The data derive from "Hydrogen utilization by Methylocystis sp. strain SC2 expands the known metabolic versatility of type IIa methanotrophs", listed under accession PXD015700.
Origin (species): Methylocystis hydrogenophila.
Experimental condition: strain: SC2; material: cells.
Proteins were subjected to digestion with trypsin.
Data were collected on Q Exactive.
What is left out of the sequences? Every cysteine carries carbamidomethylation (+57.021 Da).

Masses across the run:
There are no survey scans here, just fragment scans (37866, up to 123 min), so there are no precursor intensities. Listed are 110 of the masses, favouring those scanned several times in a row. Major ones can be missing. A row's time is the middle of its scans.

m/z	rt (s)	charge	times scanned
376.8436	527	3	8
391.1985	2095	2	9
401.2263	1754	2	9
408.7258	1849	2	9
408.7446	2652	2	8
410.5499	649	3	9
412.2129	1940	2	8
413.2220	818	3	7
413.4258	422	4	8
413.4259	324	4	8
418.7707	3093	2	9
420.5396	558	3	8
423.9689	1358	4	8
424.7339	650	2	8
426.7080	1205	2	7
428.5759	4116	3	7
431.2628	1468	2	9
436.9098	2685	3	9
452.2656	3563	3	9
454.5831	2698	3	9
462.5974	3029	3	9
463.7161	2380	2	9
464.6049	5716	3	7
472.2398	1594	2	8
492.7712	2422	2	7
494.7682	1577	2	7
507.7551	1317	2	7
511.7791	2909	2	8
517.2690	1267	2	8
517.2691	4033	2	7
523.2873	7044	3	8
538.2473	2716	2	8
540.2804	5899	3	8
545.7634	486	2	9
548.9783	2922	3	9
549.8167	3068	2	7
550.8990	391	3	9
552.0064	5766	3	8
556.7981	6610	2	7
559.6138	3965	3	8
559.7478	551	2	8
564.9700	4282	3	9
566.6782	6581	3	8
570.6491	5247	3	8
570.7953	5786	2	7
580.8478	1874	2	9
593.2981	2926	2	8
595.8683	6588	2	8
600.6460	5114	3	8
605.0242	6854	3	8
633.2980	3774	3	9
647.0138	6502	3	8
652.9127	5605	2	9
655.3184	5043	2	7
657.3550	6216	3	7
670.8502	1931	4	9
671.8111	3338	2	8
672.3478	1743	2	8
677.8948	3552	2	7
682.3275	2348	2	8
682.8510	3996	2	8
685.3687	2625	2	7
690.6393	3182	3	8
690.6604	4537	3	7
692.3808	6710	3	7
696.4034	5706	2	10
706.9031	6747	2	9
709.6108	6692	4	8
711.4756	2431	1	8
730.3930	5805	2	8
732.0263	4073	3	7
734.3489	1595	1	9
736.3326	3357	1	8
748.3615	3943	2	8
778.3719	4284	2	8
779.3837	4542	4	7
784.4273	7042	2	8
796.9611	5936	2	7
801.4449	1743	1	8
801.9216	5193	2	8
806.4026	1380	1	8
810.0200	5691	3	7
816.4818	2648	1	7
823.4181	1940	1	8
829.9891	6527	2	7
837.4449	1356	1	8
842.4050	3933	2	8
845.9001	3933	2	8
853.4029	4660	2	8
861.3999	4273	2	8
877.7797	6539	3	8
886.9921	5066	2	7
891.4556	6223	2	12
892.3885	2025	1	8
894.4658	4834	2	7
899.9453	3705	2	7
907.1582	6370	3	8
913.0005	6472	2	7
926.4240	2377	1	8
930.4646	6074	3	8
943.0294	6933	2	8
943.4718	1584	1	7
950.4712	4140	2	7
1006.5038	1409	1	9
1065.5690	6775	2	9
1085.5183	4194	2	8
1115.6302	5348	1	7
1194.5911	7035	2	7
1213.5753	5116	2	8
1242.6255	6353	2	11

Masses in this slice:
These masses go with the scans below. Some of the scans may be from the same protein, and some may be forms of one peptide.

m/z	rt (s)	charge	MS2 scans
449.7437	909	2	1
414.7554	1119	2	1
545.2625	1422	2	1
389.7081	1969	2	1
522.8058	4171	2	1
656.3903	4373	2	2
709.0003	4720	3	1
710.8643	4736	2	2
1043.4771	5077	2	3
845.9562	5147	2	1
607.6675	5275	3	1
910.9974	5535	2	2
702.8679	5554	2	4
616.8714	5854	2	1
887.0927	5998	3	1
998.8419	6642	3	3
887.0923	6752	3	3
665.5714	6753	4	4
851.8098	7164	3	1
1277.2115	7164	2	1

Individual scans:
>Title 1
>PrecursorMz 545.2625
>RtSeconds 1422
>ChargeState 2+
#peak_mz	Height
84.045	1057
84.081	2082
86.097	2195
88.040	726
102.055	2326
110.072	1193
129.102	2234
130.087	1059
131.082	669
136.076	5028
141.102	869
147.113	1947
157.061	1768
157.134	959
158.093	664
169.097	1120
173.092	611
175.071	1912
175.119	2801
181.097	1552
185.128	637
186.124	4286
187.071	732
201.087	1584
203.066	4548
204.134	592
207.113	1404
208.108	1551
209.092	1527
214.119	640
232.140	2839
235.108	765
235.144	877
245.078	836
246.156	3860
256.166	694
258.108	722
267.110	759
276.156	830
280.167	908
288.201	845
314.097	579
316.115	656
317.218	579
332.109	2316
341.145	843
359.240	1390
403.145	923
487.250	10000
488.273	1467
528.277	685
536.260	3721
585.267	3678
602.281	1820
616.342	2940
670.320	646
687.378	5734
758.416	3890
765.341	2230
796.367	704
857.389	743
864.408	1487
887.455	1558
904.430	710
Interpreted peaks:
687.38  y6
203.07  b2
758.42  y7
536.26  p-H2O^2
616.34  y5
175.12  y1
102.06  imm E
332.11  b3
86.10  imm L/I
175.07  a2
887.46  y8
359.24  y3
84.05  imm E-H2O
403.15  b4
288.20  y2
88.04  imm D
158.09  y1-NH3
316.12  DEA internal
314.10  b3-H2O
Peptide call: SDEAAQEALR
Reliability: very strong, 99%
Source protein: Uncharacterized protein (F7D13_04520, A0ABX6EIW3, Methylocystis rosea)

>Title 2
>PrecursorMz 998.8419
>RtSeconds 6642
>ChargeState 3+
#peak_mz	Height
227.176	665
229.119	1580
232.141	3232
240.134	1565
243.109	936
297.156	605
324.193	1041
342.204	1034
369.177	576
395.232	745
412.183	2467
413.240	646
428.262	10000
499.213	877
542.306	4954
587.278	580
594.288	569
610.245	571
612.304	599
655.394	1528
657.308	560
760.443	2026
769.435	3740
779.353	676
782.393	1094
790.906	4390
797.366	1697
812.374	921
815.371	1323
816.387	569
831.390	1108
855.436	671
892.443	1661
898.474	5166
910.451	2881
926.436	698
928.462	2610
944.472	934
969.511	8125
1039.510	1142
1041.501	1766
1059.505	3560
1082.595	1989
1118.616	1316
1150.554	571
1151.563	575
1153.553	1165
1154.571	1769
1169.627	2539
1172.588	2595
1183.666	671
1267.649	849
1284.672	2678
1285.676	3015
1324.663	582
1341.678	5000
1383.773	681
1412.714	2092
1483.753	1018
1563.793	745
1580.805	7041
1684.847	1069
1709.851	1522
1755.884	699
Interpreted peaks: nothing assigned
Peptide call: unknown

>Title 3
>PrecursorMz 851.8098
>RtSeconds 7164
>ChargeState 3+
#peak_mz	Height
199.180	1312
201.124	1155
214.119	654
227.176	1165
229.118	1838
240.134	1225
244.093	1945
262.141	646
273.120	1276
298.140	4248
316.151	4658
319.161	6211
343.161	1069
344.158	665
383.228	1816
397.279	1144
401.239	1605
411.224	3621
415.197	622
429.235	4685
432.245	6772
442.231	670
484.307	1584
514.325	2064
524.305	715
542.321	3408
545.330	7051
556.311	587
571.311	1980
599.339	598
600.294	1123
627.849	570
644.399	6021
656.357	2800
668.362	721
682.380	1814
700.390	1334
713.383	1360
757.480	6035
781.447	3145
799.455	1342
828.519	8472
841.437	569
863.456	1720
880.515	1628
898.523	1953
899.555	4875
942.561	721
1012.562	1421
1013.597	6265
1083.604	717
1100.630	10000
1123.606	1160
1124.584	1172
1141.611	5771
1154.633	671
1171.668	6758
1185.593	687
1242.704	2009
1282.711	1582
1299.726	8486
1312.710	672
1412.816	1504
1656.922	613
Interpreted peaks:
1100.63  y11
1299.73  y14
828.52  y8
545.33  y5
432.25  y4
1171.67  y12
1013.60  y10
319.16  y3
757.48  y7
644.40  y6
1141.61  b11
899.56  y9
429.24  b4
316.15  b3
298.14  b3-H2O
411.22  b4-H2O
542.32  b5
781.45  b8-H2O
514.33  a5
1242.70  y13
898.52  b9
244.09  NE internal
229.12  b2
682.38  b7-H2O
880.52  b9-H2O
401.24  a4
1282.71  y14-NH3
1412.82  y15
1012.56  b10
799.46  b8
700.39  b7
199.18  LL-CO internal
273.12  ASN internal
1124.58  b11-NH3
227.18  LL internal
1123.61  b11-H2O
201.12  a2
397.28  ALVI internal
343.16  VNE internal
1083.60  y11-NH3
524.31  b5-H2O
1154.63  y12-NH3
442.23  VVNE internal
344.16  AASN internal
214.12  VN internal
262.14  y2
599.34  b6
Peptide call: LDSLLGTVVNELGAASNAALVIIGDK
Reliability: very strong, 99%
Source protein: Methyltransferase domain-containing protein (F7D13_09030, A0ABX6EI97, Methylocystis rosea)

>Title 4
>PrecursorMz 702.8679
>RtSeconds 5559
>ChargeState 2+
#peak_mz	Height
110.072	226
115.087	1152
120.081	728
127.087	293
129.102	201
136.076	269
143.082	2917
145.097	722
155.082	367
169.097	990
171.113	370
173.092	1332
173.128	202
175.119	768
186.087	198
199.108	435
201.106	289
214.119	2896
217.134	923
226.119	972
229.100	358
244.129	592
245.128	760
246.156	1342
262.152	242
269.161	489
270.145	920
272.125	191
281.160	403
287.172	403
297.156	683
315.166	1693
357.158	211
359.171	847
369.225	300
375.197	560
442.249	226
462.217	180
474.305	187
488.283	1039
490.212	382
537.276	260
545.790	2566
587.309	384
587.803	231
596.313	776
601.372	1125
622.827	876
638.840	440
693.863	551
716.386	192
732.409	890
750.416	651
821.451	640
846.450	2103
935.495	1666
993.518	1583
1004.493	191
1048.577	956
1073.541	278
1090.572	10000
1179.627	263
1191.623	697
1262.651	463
Interpreted peaks:
1090.57  y9
143.08  b2
214.12  b3
545.79  y9^2
846.45  y7
315.17  b4
993.52  y8
246.16  y2
173.09  AT internal
115.09  a2
601.37  y5
488.28  y4
226.12  AAT-H2O internal
217.13  PF-CO internal
270.15  ATP internal
732.41  y6
622.83  y11-H2O^2
359.17  PFN internal
596.31  y10^2
175.12  y1
245.13  PF internal
120.08  imm F
145.10  AT-CO internal
1191.62  y10
297.16  b4-H2O
244.13  AAT internal
375.20  y3
693.86  p-H2O^2
1262.65  y11
199.11  TP internal
287.17  a4
587.31  y10-H2O^2
490.21  PFNM internal
171.11  TP-CO internal
155.08  AT-H2O internal
1073.54  y9-NH3
537.28  y9-NH3^2
587.80  y10-NH3^2
Peptide call: AAATPFNMILEAR
Reliability: very strong, 99%
Source protein: Methyltransferase domain-containing protein (F7D13_09030, A0ABX6EI97, Methylocystis rosea)

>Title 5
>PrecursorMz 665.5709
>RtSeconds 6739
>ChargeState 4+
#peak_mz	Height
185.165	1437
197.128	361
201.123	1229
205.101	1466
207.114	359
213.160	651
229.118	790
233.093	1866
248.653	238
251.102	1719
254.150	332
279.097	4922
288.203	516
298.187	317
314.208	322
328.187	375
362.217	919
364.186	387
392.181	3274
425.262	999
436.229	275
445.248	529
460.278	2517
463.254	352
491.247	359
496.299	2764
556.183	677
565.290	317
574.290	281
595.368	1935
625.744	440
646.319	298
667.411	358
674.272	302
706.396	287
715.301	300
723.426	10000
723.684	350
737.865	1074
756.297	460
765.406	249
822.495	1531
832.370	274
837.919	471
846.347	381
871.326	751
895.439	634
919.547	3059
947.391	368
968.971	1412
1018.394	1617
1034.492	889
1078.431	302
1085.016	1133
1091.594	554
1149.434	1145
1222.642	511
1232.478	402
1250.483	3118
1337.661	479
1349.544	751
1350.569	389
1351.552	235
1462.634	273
Interpreted peaks:
723.43  y7
279.10  b2
392.18  b3
919.55  y9
496.30  y4
460.28  y9^2
595.37  y5
233.09  TM internal
251.10  a2
822.50  y8
205.10  TM-CO internal
185.17  LV-CO internal
968.97  y18^2
201.12  VT internal
1085.02  y20^2
737.87  y14^2
425.26  y3
362.22  y7^2
1034.49  y19^2
229.12  DL internal
213.16  LV internal
895.44  y17^2
1091.59  y11
445.25  LVTM internal
288.20  y2
1222.64  y12
1337.66  y13
837.92  y16^2
364.19  a3
328.19  DLV internal
197.13  PV internal
491.25  b4
463.25  a4
723.68  y20^3
254.15  PVG internal
314.21  LVT internal
298.19  y5^2
646.32  y18^3
706.40  y7-NH3
574.29  b5-H2O
248.65  y4^2
Peptide call: YDLVTMFDSLHDMGDPVGAVAHIR
Reliability: very strong, 99%
Source protein: Methyltransferase domain-containing protein (F7D13_09030, A0ABX6EI97, Methylocystis rosea)

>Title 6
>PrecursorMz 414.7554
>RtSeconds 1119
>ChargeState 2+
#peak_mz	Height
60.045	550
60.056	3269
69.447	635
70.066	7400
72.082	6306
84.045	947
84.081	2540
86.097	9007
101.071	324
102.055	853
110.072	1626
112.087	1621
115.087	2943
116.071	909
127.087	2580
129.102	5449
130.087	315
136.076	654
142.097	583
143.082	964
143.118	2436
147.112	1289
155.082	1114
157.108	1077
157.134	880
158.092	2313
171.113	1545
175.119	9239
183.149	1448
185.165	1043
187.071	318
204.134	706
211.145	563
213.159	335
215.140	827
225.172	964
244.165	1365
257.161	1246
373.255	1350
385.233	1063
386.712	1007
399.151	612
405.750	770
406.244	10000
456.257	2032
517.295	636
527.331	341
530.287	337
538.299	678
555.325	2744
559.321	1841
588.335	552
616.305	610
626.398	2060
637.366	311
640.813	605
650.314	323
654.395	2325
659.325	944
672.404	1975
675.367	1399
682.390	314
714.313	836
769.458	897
Interpreted peaks:
406.24  p-NH3^2
175.12  y1
86.10  imm L/I
72.08  imm V
555.33  b5
143.12  IG-CO internal
654.40  b6
158.09  y1-NH3
626.40  a6
456.26  b4
672.40  y6
559.32  y5
112.09  imm R-NH3
171.11  IG internal
373.26  y3
257.16  y2-NH3
157.11  y1-H2O
84.05  imm E-H2O
102.06  imm E
405.75  p-H2O^2
538.30  b5-NH3
527.33  a5
187.07  GE internal
637.37  b6-NH3
Peptide call: RIGEVVR
Reliability: very strong, 98%
Source protein: Methyltransferase domain-containing protein (F7D13_09030, A0ABX6EI97, Methylocystis rosea)

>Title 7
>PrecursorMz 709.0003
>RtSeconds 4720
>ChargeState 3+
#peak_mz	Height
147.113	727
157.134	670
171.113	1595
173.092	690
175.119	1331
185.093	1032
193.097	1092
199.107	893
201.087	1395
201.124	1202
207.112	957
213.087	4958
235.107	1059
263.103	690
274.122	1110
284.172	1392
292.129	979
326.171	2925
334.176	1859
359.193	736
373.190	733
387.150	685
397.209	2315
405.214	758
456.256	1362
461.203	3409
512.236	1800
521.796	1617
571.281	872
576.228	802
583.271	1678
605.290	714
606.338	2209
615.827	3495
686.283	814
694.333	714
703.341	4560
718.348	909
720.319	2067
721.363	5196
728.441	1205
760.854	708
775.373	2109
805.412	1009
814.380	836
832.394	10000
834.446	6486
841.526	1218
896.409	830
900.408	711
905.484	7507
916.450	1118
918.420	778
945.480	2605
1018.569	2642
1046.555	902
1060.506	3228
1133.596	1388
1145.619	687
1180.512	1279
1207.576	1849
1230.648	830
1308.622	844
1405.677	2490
Interpreted peaks:
832.39  y8
703.34  y13^2
461.20  DPTF internal
1060.51  y10
945.48  y9
1405.68  y13
775.37  y7
720.32  b7
334.18  b3
1207.58  y11
171.11  b2
284.17  y2
456.26  y4
1180.51  b11
292.13  GYA internal
718.35  y6
571.28  y5
1308.62  y12
814.38  y8-H2O
896.41  y17^2
918.42  b9
405.21  b4
147.11  y1
694.33  y13-H2O^2
605.29  b6
900.41  b9-H2O
760.85  y14^2
387.15  AEAD internal
Peptide call: LGYAEADPTFDIGGFDTAHK
Reliability: very strong, 99%
Source protein: Homoserine dehydrogenase (EHO51_07235, A0A3G8M6V5, Methylocystis rosea)

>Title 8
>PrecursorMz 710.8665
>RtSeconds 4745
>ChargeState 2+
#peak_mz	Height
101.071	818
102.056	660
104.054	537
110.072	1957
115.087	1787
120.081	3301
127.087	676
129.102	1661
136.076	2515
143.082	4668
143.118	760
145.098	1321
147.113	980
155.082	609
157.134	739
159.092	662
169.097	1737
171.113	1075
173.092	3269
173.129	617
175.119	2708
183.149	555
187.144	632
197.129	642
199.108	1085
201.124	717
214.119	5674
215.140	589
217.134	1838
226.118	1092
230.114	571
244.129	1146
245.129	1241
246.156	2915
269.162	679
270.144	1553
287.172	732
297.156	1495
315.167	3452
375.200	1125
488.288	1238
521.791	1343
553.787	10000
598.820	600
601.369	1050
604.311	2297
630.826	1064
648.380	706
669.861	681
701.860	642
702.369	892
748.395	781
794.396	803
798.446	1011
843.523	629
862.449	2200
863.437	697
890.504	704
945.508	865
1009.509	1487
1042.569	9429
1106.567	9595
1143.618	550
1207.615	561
Compared with scan 4, the neutral mass is about 16.00 Da heavier. Shared peaks include scan 4's b2, b3, b4, y1, y2, y3, y4 and y5. Shifted by that mass, divided by the ion's charge: that scan's y7 to 862.45, y8 to 1009.51, y9 to 1106.57, y9^2 to 553.79, y10 to 1207.62.
Interpreted peaks:
553.79  y9^2
1106.57  y9
1042.57  y9-CH4SO
214.12  b3
143.08  b2
315.17  b4
120.08  imm F
173.09  AT internal
246.16  y2
175.12  y1
604.31  y10^2
862.45  y7
217.13  PF-CO internal
115.09  a2
270.14  ATP internal
297.16  b4-H2O
1009.51  y8
521.79  y9-CH4SO^2
145.10  AT-CO internal
245.13  PF internal
488.29  y4
244.13  AAT internal
375.20  y3
226.12  AAT-H2O internal
199.11  TP internal
171.11  TP-CO internal
630.83  y11-H2O^2
601.37  y5
798.45  y7-CH4SO
287.17  a4
102.06  imm E
701.86  p-H2O^2
155.08  AT-H2O internal
1207.62  y10
1143.62  y10-CH4SO
104.05  imm M
Peptide call: AAATPFNM(ox)ILEAR
Reliability: very strong, 99%
Source protein: Methyltransferase domain-containing protein (F7D13_09030, A0ABX6EI97, Methylocystis rosea)

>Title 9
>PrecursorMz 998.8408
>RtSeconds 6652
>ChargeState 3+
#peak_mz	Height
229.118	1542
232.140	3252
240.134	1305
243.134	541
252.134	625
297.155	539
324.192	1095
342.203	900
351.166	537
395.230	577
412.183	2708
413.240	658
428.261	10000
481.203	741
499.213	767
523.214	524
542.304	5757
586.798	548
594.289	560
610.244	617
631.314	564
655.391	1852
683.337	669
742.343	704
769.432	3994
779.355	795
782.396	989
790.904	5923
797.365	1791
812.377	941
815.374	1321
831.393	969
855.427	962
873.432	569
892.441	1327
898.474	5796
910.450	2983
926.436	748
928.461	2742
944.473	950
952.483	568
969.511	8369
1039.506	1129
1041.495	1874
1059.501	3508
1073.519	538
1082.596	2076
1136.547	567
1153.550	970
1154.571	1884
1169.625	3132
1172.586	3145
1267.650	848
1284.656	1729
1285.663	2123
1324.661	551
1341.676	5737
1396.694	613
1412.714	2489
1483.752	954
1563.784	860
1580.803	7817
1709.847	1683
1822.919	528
Interpreted peaks: nothing assigned
Peptide call: no confident match

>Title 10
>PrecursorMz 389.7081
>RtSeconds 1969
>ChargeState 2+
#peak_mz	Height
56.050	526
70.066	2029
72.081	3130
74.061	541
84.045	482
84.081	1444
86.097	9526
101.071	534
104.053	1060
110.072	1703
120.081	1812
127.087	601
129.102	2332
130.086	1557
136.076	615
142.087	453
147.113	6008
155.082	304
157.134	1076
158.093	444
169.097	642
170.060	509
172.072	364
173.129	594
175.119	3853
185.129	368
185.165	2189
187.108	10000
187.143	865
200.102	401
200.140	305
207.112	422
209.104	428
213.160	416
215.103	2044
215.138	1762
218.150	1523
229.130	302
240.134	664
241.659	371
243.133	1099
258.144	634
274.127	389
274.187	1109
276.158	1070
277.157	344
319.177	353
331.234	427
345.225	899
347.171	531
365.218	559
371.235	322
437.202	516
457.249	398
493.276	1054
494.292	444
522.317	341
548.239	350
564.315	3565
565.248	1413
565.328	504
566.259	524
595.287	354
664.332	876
Interpreted peaks:
187.11  a2
147.11  y1
564.32  y6
72.08  imm V
129.10  y1-H2O
215.10  b2
120.08  imm F
130.09  y1-NH3
218.15  y2
84.08  imm K-NH3
493.28  y5
258.14  a3
365.22  y3
347.17  AGAF internal
200.10  AGA internal
200.14  y2-H2O
Peptide call: DVAGAFAK
Reliability: very strong, 98%
Source protein: Homoserine dehydrogenase (EHO51_07235, A0A3G8M6V5, Methylocystis rosea)

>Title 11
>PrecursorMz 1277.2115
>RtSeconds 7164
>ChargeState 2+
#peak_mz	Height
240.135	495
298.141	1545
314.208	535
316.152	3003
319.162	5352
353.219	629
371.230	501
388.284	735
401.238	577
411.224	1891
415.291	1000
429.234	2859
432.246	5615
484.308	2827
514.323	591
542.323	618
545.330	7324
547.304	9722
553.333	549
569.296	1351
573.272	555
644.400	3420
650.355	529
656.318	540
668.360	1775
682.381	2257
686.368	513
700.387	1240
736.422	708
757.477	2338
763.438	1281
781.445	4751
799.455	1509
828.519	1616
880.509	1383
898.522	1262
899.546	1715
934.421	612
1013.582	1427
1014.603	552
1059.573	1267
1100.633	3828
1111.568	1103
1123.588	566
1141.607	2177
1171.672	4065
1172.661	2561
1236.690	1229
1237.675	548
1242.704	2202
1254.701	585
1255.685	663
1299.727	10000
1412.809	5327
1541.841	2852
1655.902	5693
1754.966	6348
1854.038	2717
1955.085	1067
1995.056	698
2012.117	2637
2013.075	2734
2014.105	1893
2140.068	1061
Same neutral mass as scan 3, in a different charge state and at about the same time. Recurring here: that scan's y7, y8, y9, y11, y12, y13, y14 and y15.
Interpreted peaks:
1299.73  y14
545.33  y5
1754.97  y18
1655.90  y17
432.25  y4
319.16  y3
1412.81  y15
781.45  b8-H2O
1171.67  y12
1100.63  y11
644.40  y6
316.15  b3
429.23  b4
1541.84  y16
1854.04  y19
2012.12  y21
757.48  y7
682.38  b7-H2O
1242.70  y13
1141.61  b11
411.22  b4-H2O
899.55  y9
828.52  y8
298.14  b3-H2O
799.46  b8
880.51  b9-H2O
898.52  b9
700.39  b7
1236.69  b12-H2O
1955.09  y20
1995.06  y21-NH3
542.32  b5
514.32  a5
1254.70  b12
401.24  a4
1123.59  b11-H2O
1237.68  b12-NH3
314.21  SLL internal
371.23  SLLG internal
Peptide call: LDSLLGTVVNELGAASNAALVIIGDK
Reliability: very strong, 99%
Source protein: Methyltransferase domain-containing protein (F7D13_09030, A0ABX6EI97, Methylocystis rosea)

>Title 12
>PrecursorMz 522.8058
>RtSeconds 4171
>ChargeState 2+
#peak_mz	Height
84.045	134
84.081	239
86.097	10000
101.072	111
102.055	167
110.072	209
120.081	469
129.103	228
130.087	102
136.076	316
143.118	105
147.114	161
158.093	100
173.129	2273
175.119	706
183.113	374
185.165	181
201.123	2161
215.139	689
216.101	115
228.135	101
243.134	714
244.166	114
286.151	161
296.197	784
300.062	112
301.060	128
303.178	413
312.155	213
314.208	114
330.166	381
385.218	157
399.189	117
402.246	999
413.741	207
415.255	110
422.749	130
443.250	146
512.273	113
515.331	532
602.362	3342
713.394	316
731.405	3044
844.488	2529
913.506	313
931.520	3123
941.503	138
Interpreted peaks:
86.10  imm L/I
602.36  y5
931.52  y8
731.41  y6
844.49  y7
173.13  a2
201.12  b2
402.25  y3
296.20  b3-H2O
243.13  LE internal
175.12  y1
215.14  LE-CO internal
515.33  y4
303.18  y2
330.17  SLE internal
183.11  b2-H2O
713.39  y6-H2O
913.51  y8-H2O
312.16  SLE-H2O internal
413.74  y7-H2O^2
102.06  imm E
286.15  y2-NH3
385.22  y3-NH3
443.25  b4
84.05  imm E-H2O
422.75  y7^2
314.21  b3
512.27  b5-H2O
101.07  imm Q
415.26  a4
228.14  VQ internal
158.09  y1-NH3
Peptide call: ISLESIVQR
Reliability: very strong, 99%
Source protein: Homoserine dehydrogenase (EHO51_07235, A0A3G8M6V5, Methylocystis rosea)

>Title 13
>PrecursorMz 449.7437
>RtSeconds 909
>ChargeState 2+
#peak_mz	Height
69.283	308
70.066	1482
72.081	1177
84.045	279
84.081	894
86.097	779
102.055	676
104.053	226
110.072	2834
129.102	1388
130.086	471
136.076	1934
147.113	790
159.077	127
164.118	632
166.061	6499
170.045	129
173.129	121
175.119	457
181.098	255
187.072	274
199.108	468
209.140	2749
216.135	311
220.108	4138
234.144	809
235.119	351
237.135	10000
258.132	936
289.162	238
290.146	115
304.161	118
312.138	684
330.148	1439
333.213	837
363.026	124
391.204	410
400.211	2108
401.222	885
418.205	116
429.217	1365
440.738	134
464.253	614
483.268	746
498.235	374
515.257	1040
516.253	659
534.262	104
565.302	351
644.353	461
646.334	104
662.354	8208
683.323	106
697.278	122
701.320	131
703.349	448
Interpreted peaks:
237.14  b2
662.35  y6
110.07  imm H
209.14  a2
400.21  y7^2
70.07  imm P
330.15  PTM internal
129.10  y1-H2O
429.22  PTMV internal
72.08  imm V
84.08  imm K-NH3
333.21  y3
234.14  y2
147.11  y1
312.14  PTM-H2O internal
516.25  PTMVS internal
464.25  y4
130.09  y1-NH3
199.11  PT internal
391.20  y7-H2O^2
565.30  y5
235.12  HP internal
216.14  y2-H2O
181.10  PT-H2O internal
104.05  imm M
440.74  p-H2O^2
Peptide call: VHPTMVSK
Reliability: very strong, 99%
Source protein: Homoserine dehydrogenase (EHO51_07235, A0A3G8M6V5, Methylocystis rosea)

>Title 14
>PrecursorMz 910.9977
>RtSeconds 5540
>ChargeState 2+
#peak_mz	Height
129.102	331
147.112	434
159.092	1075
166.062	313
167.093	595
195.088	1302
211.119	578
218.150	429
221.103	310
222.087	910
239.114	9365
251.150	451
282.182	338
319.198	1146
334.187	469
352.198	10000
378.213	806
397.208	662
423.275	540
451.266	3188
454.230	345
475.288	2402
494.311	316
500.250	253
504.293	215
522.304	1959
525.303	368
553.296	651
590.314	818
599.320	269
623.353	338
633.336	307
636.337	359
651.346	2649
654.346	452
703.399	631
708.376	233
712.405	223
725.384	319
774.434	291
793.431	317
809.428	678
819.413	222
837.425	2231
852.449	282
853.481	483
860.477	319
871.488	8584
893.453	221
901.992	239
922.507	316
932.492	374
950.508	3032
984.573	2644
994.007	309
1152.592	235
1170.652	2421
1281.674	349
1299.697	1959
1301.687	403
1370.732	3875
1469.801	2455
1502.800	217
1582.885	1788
Interpreted peaks:
352.20  b3
239.11  b2
871.49  y9
1370.73  y13
451.27  b4
950.51  b8
651.35  b6
984.57  y10
1469.80  y14
1170.65  y11
475.29  y5
837.43  b7
522.30  b5
1299.70  y12
1582.89  y15
319.20  y3
159.09  imm W
590.31  y6
809.43  a7
397.21  PALD internal
553.30  PALDGV internal
703.40  y7
211.12  a2
853.48  y9-H2O
334.19  b3-H2O
251.15  HL internal
147.11  y1
218.15  y2
932.49  b8-H2O
1281.67  y12-H2O
454.23  PALDG internal
623.35  a6
282.18  LPA internal
129.10  y1-H2O
860.48  y16^2
494.31  a5
221.10  b2-H2O
633.34  b6-H2O
774.43  y8
500.25  AEWL internal
901.99  p-H2O^2
819.41  b7-H2O
1502.80  b14
504.29  b5-H2O
Peptide call: THLVAEWLPALDGVTAK
Reliability: very strong, 99%
Source protein: Methyltransferase domain-containing protein (F7D13_09030, A0ABX6EI97, Methylocystis rosea)

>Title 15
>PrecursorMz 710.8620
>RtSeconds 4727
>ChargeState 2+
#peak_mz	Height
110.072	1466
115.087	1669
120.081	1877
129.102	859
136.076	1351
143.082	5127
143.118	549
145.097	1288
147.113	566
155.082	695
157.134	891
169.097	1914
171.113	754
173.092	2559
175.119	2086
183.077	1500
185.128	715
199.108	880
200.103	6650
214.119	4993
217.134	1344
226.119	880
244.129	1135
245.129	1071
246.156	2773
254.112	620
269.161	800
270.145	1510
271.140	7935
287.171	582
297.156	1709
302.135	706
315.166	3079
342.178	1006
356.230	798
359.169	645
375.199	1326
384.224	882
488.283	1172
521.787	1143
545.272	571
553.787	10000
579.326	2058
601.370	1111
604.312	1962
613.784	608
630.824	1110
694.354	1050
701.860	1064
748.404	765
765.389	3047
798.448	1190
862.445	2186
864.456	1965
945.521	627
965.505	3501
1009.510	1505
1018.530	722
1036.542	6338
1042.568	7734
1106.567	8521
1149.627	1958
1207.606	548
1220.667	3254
The same precursor as scan 8 and at about the same time. The peaks in common include that scan's y4, y5, y7, y8, y9, y9^2, y10 and y10^2.
Interpreted peaks:
553.79  y9^2
1106.57  y9
1042.57  y9-CH4SO
143.08  b2
214.12  b3
315.17  b4
246.16  y2
173.09  AT internal
862.45  y7
175.12  y1
604.31  y10^2
120.08  imm F
297.16  b4-H2O
115.09  a2
270.15  ATP internal
1009.51  y8
217.13  PF-CO internal
375.20  y3
145.10  AT-CO internal
798.45  y7-CH4SO
488.28  y4
521.79  y9-CH4SO^2
244.13  AAT internal
601.37  y5
630.82  y11-H2O^2
245.13  PF internal
701.86  p-H2O^2
199.11  TP internal
226.12  AAT-H2O internal
748.40  y6
171.11  TP-CO internal
155.08  AT-H2O internal
359.17  PFN internal
945.52  y8-CH4SO
287.17  a4
545.27  y9-NH3^2
1207.61  y10
Peptide call: AAATPFNM(ox)ILEAR
Reliability: strong, 90%
Source protein: Methyltransferase domain-containing protein (F7D13_09030, A0ABX6EI97, Methylocystis rosea)

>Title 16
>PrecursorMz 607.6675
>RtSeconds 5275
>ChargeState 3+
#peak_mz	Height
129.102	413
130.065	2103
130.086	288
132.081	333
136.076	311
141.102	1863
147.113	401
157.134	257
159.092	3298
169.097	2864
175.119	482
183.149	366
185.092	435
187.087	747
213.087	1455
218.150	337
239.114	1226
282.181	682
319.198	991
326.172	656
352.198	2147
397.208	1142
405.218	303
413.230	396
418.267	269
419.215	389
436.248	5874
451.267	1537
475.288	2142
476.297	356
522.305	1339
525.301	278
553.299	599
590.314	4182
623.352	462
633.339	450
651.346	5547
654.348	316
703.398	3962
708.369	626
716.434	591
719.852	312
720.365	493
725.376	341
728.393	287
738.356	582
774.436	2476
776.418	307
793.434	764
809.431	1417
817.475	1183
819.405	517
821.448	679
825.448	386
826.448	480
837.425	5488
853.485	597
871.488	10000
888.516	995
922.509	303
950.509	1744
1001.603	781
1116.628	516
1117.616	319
Same neutral mass as scan 14, at another charge, but 4 min earlier. The peaks in common include scan 14's y1, y2, y3, y5, y6, y7, y8 and y9.
Interpreted peaks:
871.49  y9
436.25  y9^2
651.35  b6
837.43  b7
590.31  y6
703.40  y7
159.09  imm W
169.10  PA internal
774.44  y8
352.20  b3
475.29  y5
141.10  PA-CO internal
950.51  b8
451.27  b4
809.43  a7
522.31  b5
239.11  b2
397.21  PALD internal
319.20  y3
282.18  LPA internal
553.30  PALDGV internal
853.49  y9-H2O
623.35  a6
633.34  b6-H2O
129.10  y1-H2O
147.11  y1
419.22  b7^2
218.15  y2
922.51  a8
130.09  y1-NH3
418.27  y4
Peptide call: THLVAEWLPALDGVTAK
Reliability: very strong, 99%
Source protein: Methyltransferase domain-containing protein (F7D13_09030, A0ABX6EI97, Methylocystis rosea)

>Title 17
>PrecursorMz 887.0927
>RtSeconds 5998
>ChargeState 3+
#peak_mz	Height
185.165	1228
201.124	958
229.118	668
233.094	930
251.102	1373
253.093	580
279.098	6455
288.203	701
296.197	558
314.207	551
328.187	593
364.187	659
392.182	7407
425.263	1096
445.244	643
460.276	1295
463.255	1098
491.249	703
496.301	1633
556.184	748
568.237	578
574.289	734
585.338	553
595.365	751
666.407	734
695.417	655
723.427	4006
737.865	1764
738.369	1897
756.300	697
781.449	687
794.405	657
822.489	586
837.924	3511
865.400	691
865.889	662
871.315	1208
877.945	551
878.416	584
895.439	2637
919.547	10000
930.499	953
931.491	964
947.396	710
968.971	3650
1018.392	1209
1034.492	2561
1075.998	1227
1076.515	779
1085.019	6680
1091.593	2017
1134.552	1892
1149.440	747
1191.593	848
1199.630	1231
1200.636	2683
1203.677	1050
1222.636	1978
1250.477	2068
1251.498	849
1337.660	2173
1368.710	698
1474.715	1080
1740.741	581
Same neutral mass as scan 5, at another charge, but 12 min earlier. Recurring here: that scan's y12, y13, y14^2, y16^2, y17^2, y18^2, y19^2 and y20^2.
Interpreted peaks:
919.55  y9
392.18  b3
1085.02  y20^2
279.10  b2
723.43  y7
968.97  y18^2
837.92  y16^2
895.44  y17^2
1034.49  y19^2
1337.66  y13
1091.59  y11
1222.64  y12
738.37  y14^2+i
1134.55  y21^2
737.87  y14^2
496.30  y4
251.10  a2
460.28  y9^2
1076.00  y20-H2O^2
463.26  a4
425.26  y3
1474.72  y14
201.12  VT internal
233.09  TM internal
1076.52  y20-NH3^2
595.37  y5
574.29  b5-H2O
666.41  y6
491.25  b4
288.20  y2
229.12  DL internal
364.19  a3
794.41  y15^2
328.19  DLV internal
822.49  y8
1740.74  b15
253.09  HD internal
296.20  LVT-H2O internal
314.21  LVT internal
Peptide call: YDLVTMFDSLHDMGDPVGAVAHIR
Reliability: very strong, 99%
Source protein: Methyltransferase domain-containing protein (F7D13_09030, A0ABX6EI97, Methylocystis rosea)

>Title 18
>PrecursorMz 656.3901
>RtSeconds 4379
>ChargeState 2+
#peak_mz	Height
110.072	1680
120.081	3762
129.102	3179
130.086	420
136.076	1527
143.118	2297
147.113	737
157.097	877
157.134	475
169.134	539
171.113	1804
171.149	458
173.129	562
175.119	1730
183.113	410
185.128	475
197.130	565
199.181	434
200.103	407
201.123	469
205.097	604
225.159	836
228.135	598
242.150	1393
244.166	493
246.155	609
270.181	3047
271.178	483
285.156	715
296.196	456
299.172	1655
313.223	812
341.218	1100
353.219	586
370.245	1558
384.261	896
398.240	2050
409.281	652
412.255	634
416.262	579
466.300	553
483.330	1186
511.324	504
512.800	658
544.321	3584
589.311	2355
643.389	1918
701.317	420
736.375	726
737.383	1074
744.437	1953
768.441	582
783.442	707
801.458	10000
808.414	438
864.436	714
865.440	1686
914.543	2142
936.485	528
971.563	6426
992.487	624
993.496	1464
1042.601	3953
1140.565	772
Interpreted peaks:
801.46  y9
971.56  y11
1042.60  y12
544.32  y6
129.10  a2
270.18  b3
143.12  GI-CO internal
914.54  y10
398.24  b5
744.44  y8
643.39  y7
171.11  GI internal
175.12  y1
299.17  GIAG internal
370.25  a5
242.15  GIA internal
483.33  a6
341.22  b4
157.10  b2
313.22  a4
783.44  y9-H2O
512.80  y12-H2O^2
246.16  y2
228.14  GLG internal
416.26  y4
173.13  TV-CO internal
511.32  b6
185.13  IA internal
157.13  IA-CO internal
201.12  TV internal
183.11  TV-H2O internal
200.10  GAA internal
Peptide call: VGIAGLGTVGAAVAR
Reliability: very strong, 99%
Source protein: Homoserine dehydrogenase (EHO51_07235, A0A3G8M6V5, Methylocystis rosea)

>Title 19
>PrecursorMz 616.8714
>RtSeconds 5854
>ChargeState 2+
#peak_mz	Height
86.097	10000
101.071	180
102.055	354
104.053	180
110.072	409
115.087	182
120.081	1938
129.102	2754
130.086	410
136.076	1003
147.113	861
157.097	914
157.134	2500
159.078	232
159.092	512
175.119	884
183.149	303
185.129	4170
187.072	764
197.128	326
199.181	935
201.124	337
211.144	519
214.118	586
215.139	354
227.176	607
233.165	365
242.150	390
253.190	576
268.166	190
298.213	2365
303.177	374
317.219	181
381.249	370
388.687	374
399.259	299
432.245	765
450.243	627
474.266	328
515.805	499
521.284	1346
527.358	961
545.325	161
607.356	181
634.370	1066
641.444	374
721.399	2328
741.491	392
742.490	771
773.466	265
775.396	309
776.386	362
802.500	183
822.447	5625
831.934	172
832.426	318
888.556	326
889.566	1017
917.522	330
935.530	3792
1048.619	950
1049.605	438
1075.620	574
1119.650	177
Interpreted peaks:
86.10  imm L/I
822.45  y8
185.13  b2
935.53  y9
157.13  a2
298.21  b3
721.40  y7
120.08  imm F
521.28  y5
634.37  y6
1048.62  y10
199.18  IL-CO internal
175.12  y1
450.24  y4
227.18  IL internal
515.81  y10-H2O^2
303.18  y3
215.14  LT internal
201.12  SL internal
917.52  y9-H2O
197.13  LT-H2O internal
399.26  AILT internal
1119.65  y11
Peptide call: LAILTSLAFGAR
Reliability: very strong, 99%
Source protein: Homoserine dehydrogenase (EHO51_07235, A0A3G8M6V5, Methylocystis rosea)

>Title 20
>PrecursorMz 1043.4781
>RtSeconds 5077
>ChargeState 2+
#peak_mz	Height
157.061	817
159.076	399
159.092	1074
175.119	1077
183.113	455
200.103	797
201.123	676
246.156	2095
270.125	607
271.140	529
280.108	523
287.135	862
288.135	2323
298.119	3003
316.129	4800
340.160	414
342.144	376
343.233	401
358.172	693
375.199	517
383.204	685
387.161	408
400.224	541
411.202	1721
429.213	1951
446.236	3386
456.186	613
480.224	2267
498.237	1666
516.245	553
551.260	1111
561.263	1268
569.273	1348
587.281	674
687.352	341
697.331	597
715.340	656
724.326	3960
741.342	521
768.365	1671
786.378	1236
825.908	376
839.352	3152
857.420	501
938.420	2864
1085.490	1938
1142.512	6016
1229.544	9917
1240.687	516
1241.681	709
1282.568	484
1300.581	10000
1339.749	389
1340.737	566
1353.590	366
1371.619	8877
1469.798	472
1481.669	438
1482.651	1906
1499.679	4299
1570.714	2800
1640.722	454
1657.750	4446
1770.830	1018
Interpreted peaks:
1300.58  y12
1229.54  y11
1371.62  y13
1142.51  y10
316.13  b2
1657.75  y16
1499.68  y14
724.33  y6
446.24  y4
839.35  y7
298.12  b2-H2O
938.42  y8
1570.71  y15
288.14  a2
246.16  y2
429.21  b3
1085.49  y9
1482.65  y14-NH3
411.20  b3-H2O
768.37  b7-H2O
498.24  b4-H2O
569.27  b5-H2O
561.26  y5
786.38  b7
175.12  y1
159.09  imm W
1770.83  y17
287.14  SAQ internal
200.10  AQ internal
358.17  y3-NH3
201.12  LS internal
587.28  b5
715.34  b6
697.33  b6-H2O
516.25  b4
271.14  AQA internal
741.34  y14-H2O^2
375.20  y3
857.42  b8
1282.57  y12-H2O
183.11  LS-H2O internal
1640.72  b15
1481.67  y14-H2O
159.08  SA internal
Peptide call: EWLSAQAASGFVDYDAEAR
Reliability: very strong, 99%
Source protein: Methyltransferase domain-containing protein (F7D13_09030, A0ABX6EI97, Methylocystis rosea)

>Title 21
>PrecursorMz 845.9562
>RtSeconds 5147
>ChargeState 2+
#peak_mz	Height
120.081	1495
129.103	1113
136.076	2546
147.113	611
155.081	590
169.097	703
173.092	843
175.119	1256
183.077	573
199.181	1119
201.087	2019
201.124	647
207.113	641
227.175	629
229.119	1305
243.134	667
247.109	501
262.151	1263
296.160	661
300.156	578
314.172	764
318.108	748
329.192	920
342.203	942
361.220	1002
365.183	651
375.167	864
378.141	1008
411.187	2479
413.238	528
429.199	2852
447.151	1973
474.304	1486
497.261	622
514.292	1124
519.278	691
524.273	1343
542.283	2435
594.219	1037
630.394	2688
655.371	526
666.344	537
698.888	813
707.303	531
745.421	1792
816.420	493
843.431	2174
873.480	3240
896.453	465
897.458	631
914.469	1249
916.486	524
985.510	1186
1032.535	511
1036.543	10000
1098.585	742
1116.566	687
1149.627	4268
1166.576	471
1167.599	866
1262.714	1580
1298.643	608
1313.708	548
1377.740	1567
Interpreted peaks:
1036.54  y9
1149.63  y10
873.48  y8
429.20  b4
630.39  y6
136.08  imm Y
411.19  b4-H2O
542.28  b5
201.09  b2
745.42  y7
1262.71  y11
1377.74  y12
474.30  y4
524.27  b5-H2O
229.12  LD internal
262.15  y2
175.12  y1
514.29  a5
199.18  LI-CO internal
361.22  y3
342.20  LDL internal
173.09  a2
314.17  b3
296.16  b3-H2O
201.12  LD-CO internal
227.18  LI internal
300.16  ALD internal
183.08  b2-H2O
413.24  ALDL internal
655.37  b6
Peptide call: EALDLIYQDGVIVSR
Reliability: very strong, 99%
Source protein: Homoserine dehydrogenase (EHO51_07235, A0A3G8M6V5, Methylocystis rosea)

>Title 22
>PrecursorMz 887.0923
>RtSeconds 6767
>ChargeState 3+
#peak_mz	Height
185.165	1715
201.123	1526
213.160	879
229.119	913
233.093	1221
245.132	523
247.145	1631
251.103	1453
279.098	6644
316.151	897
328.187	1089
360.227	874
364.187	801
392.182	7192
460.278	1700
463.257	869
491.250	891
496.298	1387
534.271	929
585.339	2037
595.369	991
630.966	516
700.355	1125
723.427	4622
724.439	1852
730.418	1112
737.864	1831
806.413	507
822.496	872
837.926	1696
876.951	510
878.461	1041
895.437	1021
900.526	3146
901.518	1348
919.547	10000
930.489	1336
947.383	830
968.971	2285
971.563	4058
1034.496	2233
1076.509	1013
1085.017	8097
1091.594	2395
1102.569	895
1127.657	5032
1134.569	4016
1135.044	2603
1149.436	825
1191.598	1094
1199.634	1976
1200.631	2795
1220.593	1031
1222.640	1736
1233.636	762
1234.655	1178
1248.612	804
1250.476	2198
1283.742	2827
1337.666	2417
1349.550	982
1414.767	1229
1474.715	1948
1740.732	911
Same neutral mass as scan 5, in a different charge state and at about the same time. Shared peaks include scan 5's y12, y13, y14^2, y16^2, y17^2, y18^2, y19^2 and y20^2.
Interpreted peaks:
919.55  y9
1085.02  y20^2
392.18  b3
279.10  b2
723.43  y7
1337.67  y13
1091.59  y11
968.97  y18^2
1034.50  y19^2
1474.72  y14
737.86  y14^2
1222.64  y12
185.17  LV-CO internal
460.28  y9^2
837.93  y16^2
201.12  VT internal
251.10  a2
496.30  y4
328.19  DLV internal
895.44  y17^2
1076.51  y20-NH3^2
595.37  y5
229.12  DL internal
1740.73  b15
316.15  DSL internal
491.25  b4
213.16  LV internal
822.50  y8
463.26  a4
1248.61  y23^2
364.19  a3
Peptide call: YDLVTMFDSLHDMGDPVGAVAHIR
Reliability: very strong, 99%
Source protein: Methyltransferase domain-containing protein (F7D13_09030, A0ABX6EI97, Methylocystis rosea)
Probably mixed in: VFIMGVGVAGLQAIATAR, charge 2, m/z 887.50; its peaks: b2 247.15, b3 360.23, y7 730.42, y9 900.53, y10 971.56, y12 1127.66, y14 1283.74

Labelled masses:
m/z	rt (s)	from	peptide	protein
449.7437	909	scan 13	VHPTMVSK	Homoserine dehydrogenase (A0A3G8M6V5)
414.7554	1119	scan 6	RIGEVVR	Methyltransferase domain-containing protein (A0ABX6EI97)
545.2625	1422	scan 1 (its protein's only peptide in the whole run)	SDEAAQEALR	Uncharacterized protein (A0ABX6EIW3) (rests on one peptide)
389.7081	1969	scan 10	DVAGAFAK	Homoserine dehydrogenase (A0A3G8M6V5)
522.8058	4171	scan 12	ISLESIVQR	Homoserine dehydrogenase (A0A3G8M6V5)
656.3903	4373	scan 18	VGIAGLGTVGAAVAR	Homoserine dehydrogenase (A0A3G8M6V5)
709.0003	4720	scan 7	LGYAEADPTFDIGGFDTAHK	Homoserine dehydrogenase (A0A3G8M6V5)
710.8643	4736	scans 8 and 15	AAATPFNM(ox)ILEAR	Methyltransferase domain-containing protein (A0ABX6EI97)
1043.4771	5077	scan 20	EWLSAQAASGFVDYDAEAR	Methyltransferase domain-containing protein (A0ABX6EI97)
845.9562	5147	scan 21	EALDLIYQDGVIVSR	Homoserine dehydrogenase (A0A3G8M6V5)
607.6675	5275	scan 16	THLVAEWLPALDGVTAK	Methyltransferase domain-containing protein (A0ABX6EI97)
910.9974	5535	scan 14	THLVAEWLPALDGVTAK	Methyltransferase domain-containing protein (A0ABX6EI97)
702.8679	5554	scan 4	AAATPFNMILEAR	Methyltransferase domain-containing protein (A0ABX6EI97)
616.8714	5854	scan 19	LAILTSLAFGAR	Homoserine dehydrogenase (A0A3G8M6V5)
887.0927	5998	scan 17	YDLVTMFDSLHDMGDPVGAVAHIR	Methyltransferase domain-containing protein (A0ABX6EI97)
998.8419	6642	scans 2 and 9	not assigned	-
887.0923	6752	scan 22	YDLVTMFDSLHDMGDPVGAVAHIR	Methyltransferase domain-containing protein (A0ABX6EI97)
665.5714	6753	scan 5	YDLVTMFDSLHDMGDPVGAVAHIR	Methyltransferase domain-containing protein (A0ABX6EI97)
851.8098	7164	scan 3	LDSLLGTVVNELGAASNAALVIIGDK	Methyltransferase domain-containing protein (A0ABX6EI97)
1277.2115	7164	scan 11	LDSLLGTVVNELGAASNAALVIIGDK	Methyltransferase domain-containing protein (A0ABX6EI97)

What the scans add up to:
- Scans 3, 4, 5, 6, 8, 11, 14, 15, 16, 17, 20 and 22: 6 peptides of Methyltransferase domain-containing protein (F7D13_09030, A0ABX6EI97, Methylocystis rosea). These scans cover residues 8-33, 63-81, 152-168, 236-259, 319-325 and 335-347 of its 348 residues.
- Scans 7, 10, 12, 13, 18, 19 and 21: 7 peptides of Homoserine dehydrogenase (EHO51_07235, A0A3G8M6V5, Methylocystis rosea). These scans cover residues 7-21, 188-219, 265-272, 358-365, 375-383 and 409-423 of its 432 residues.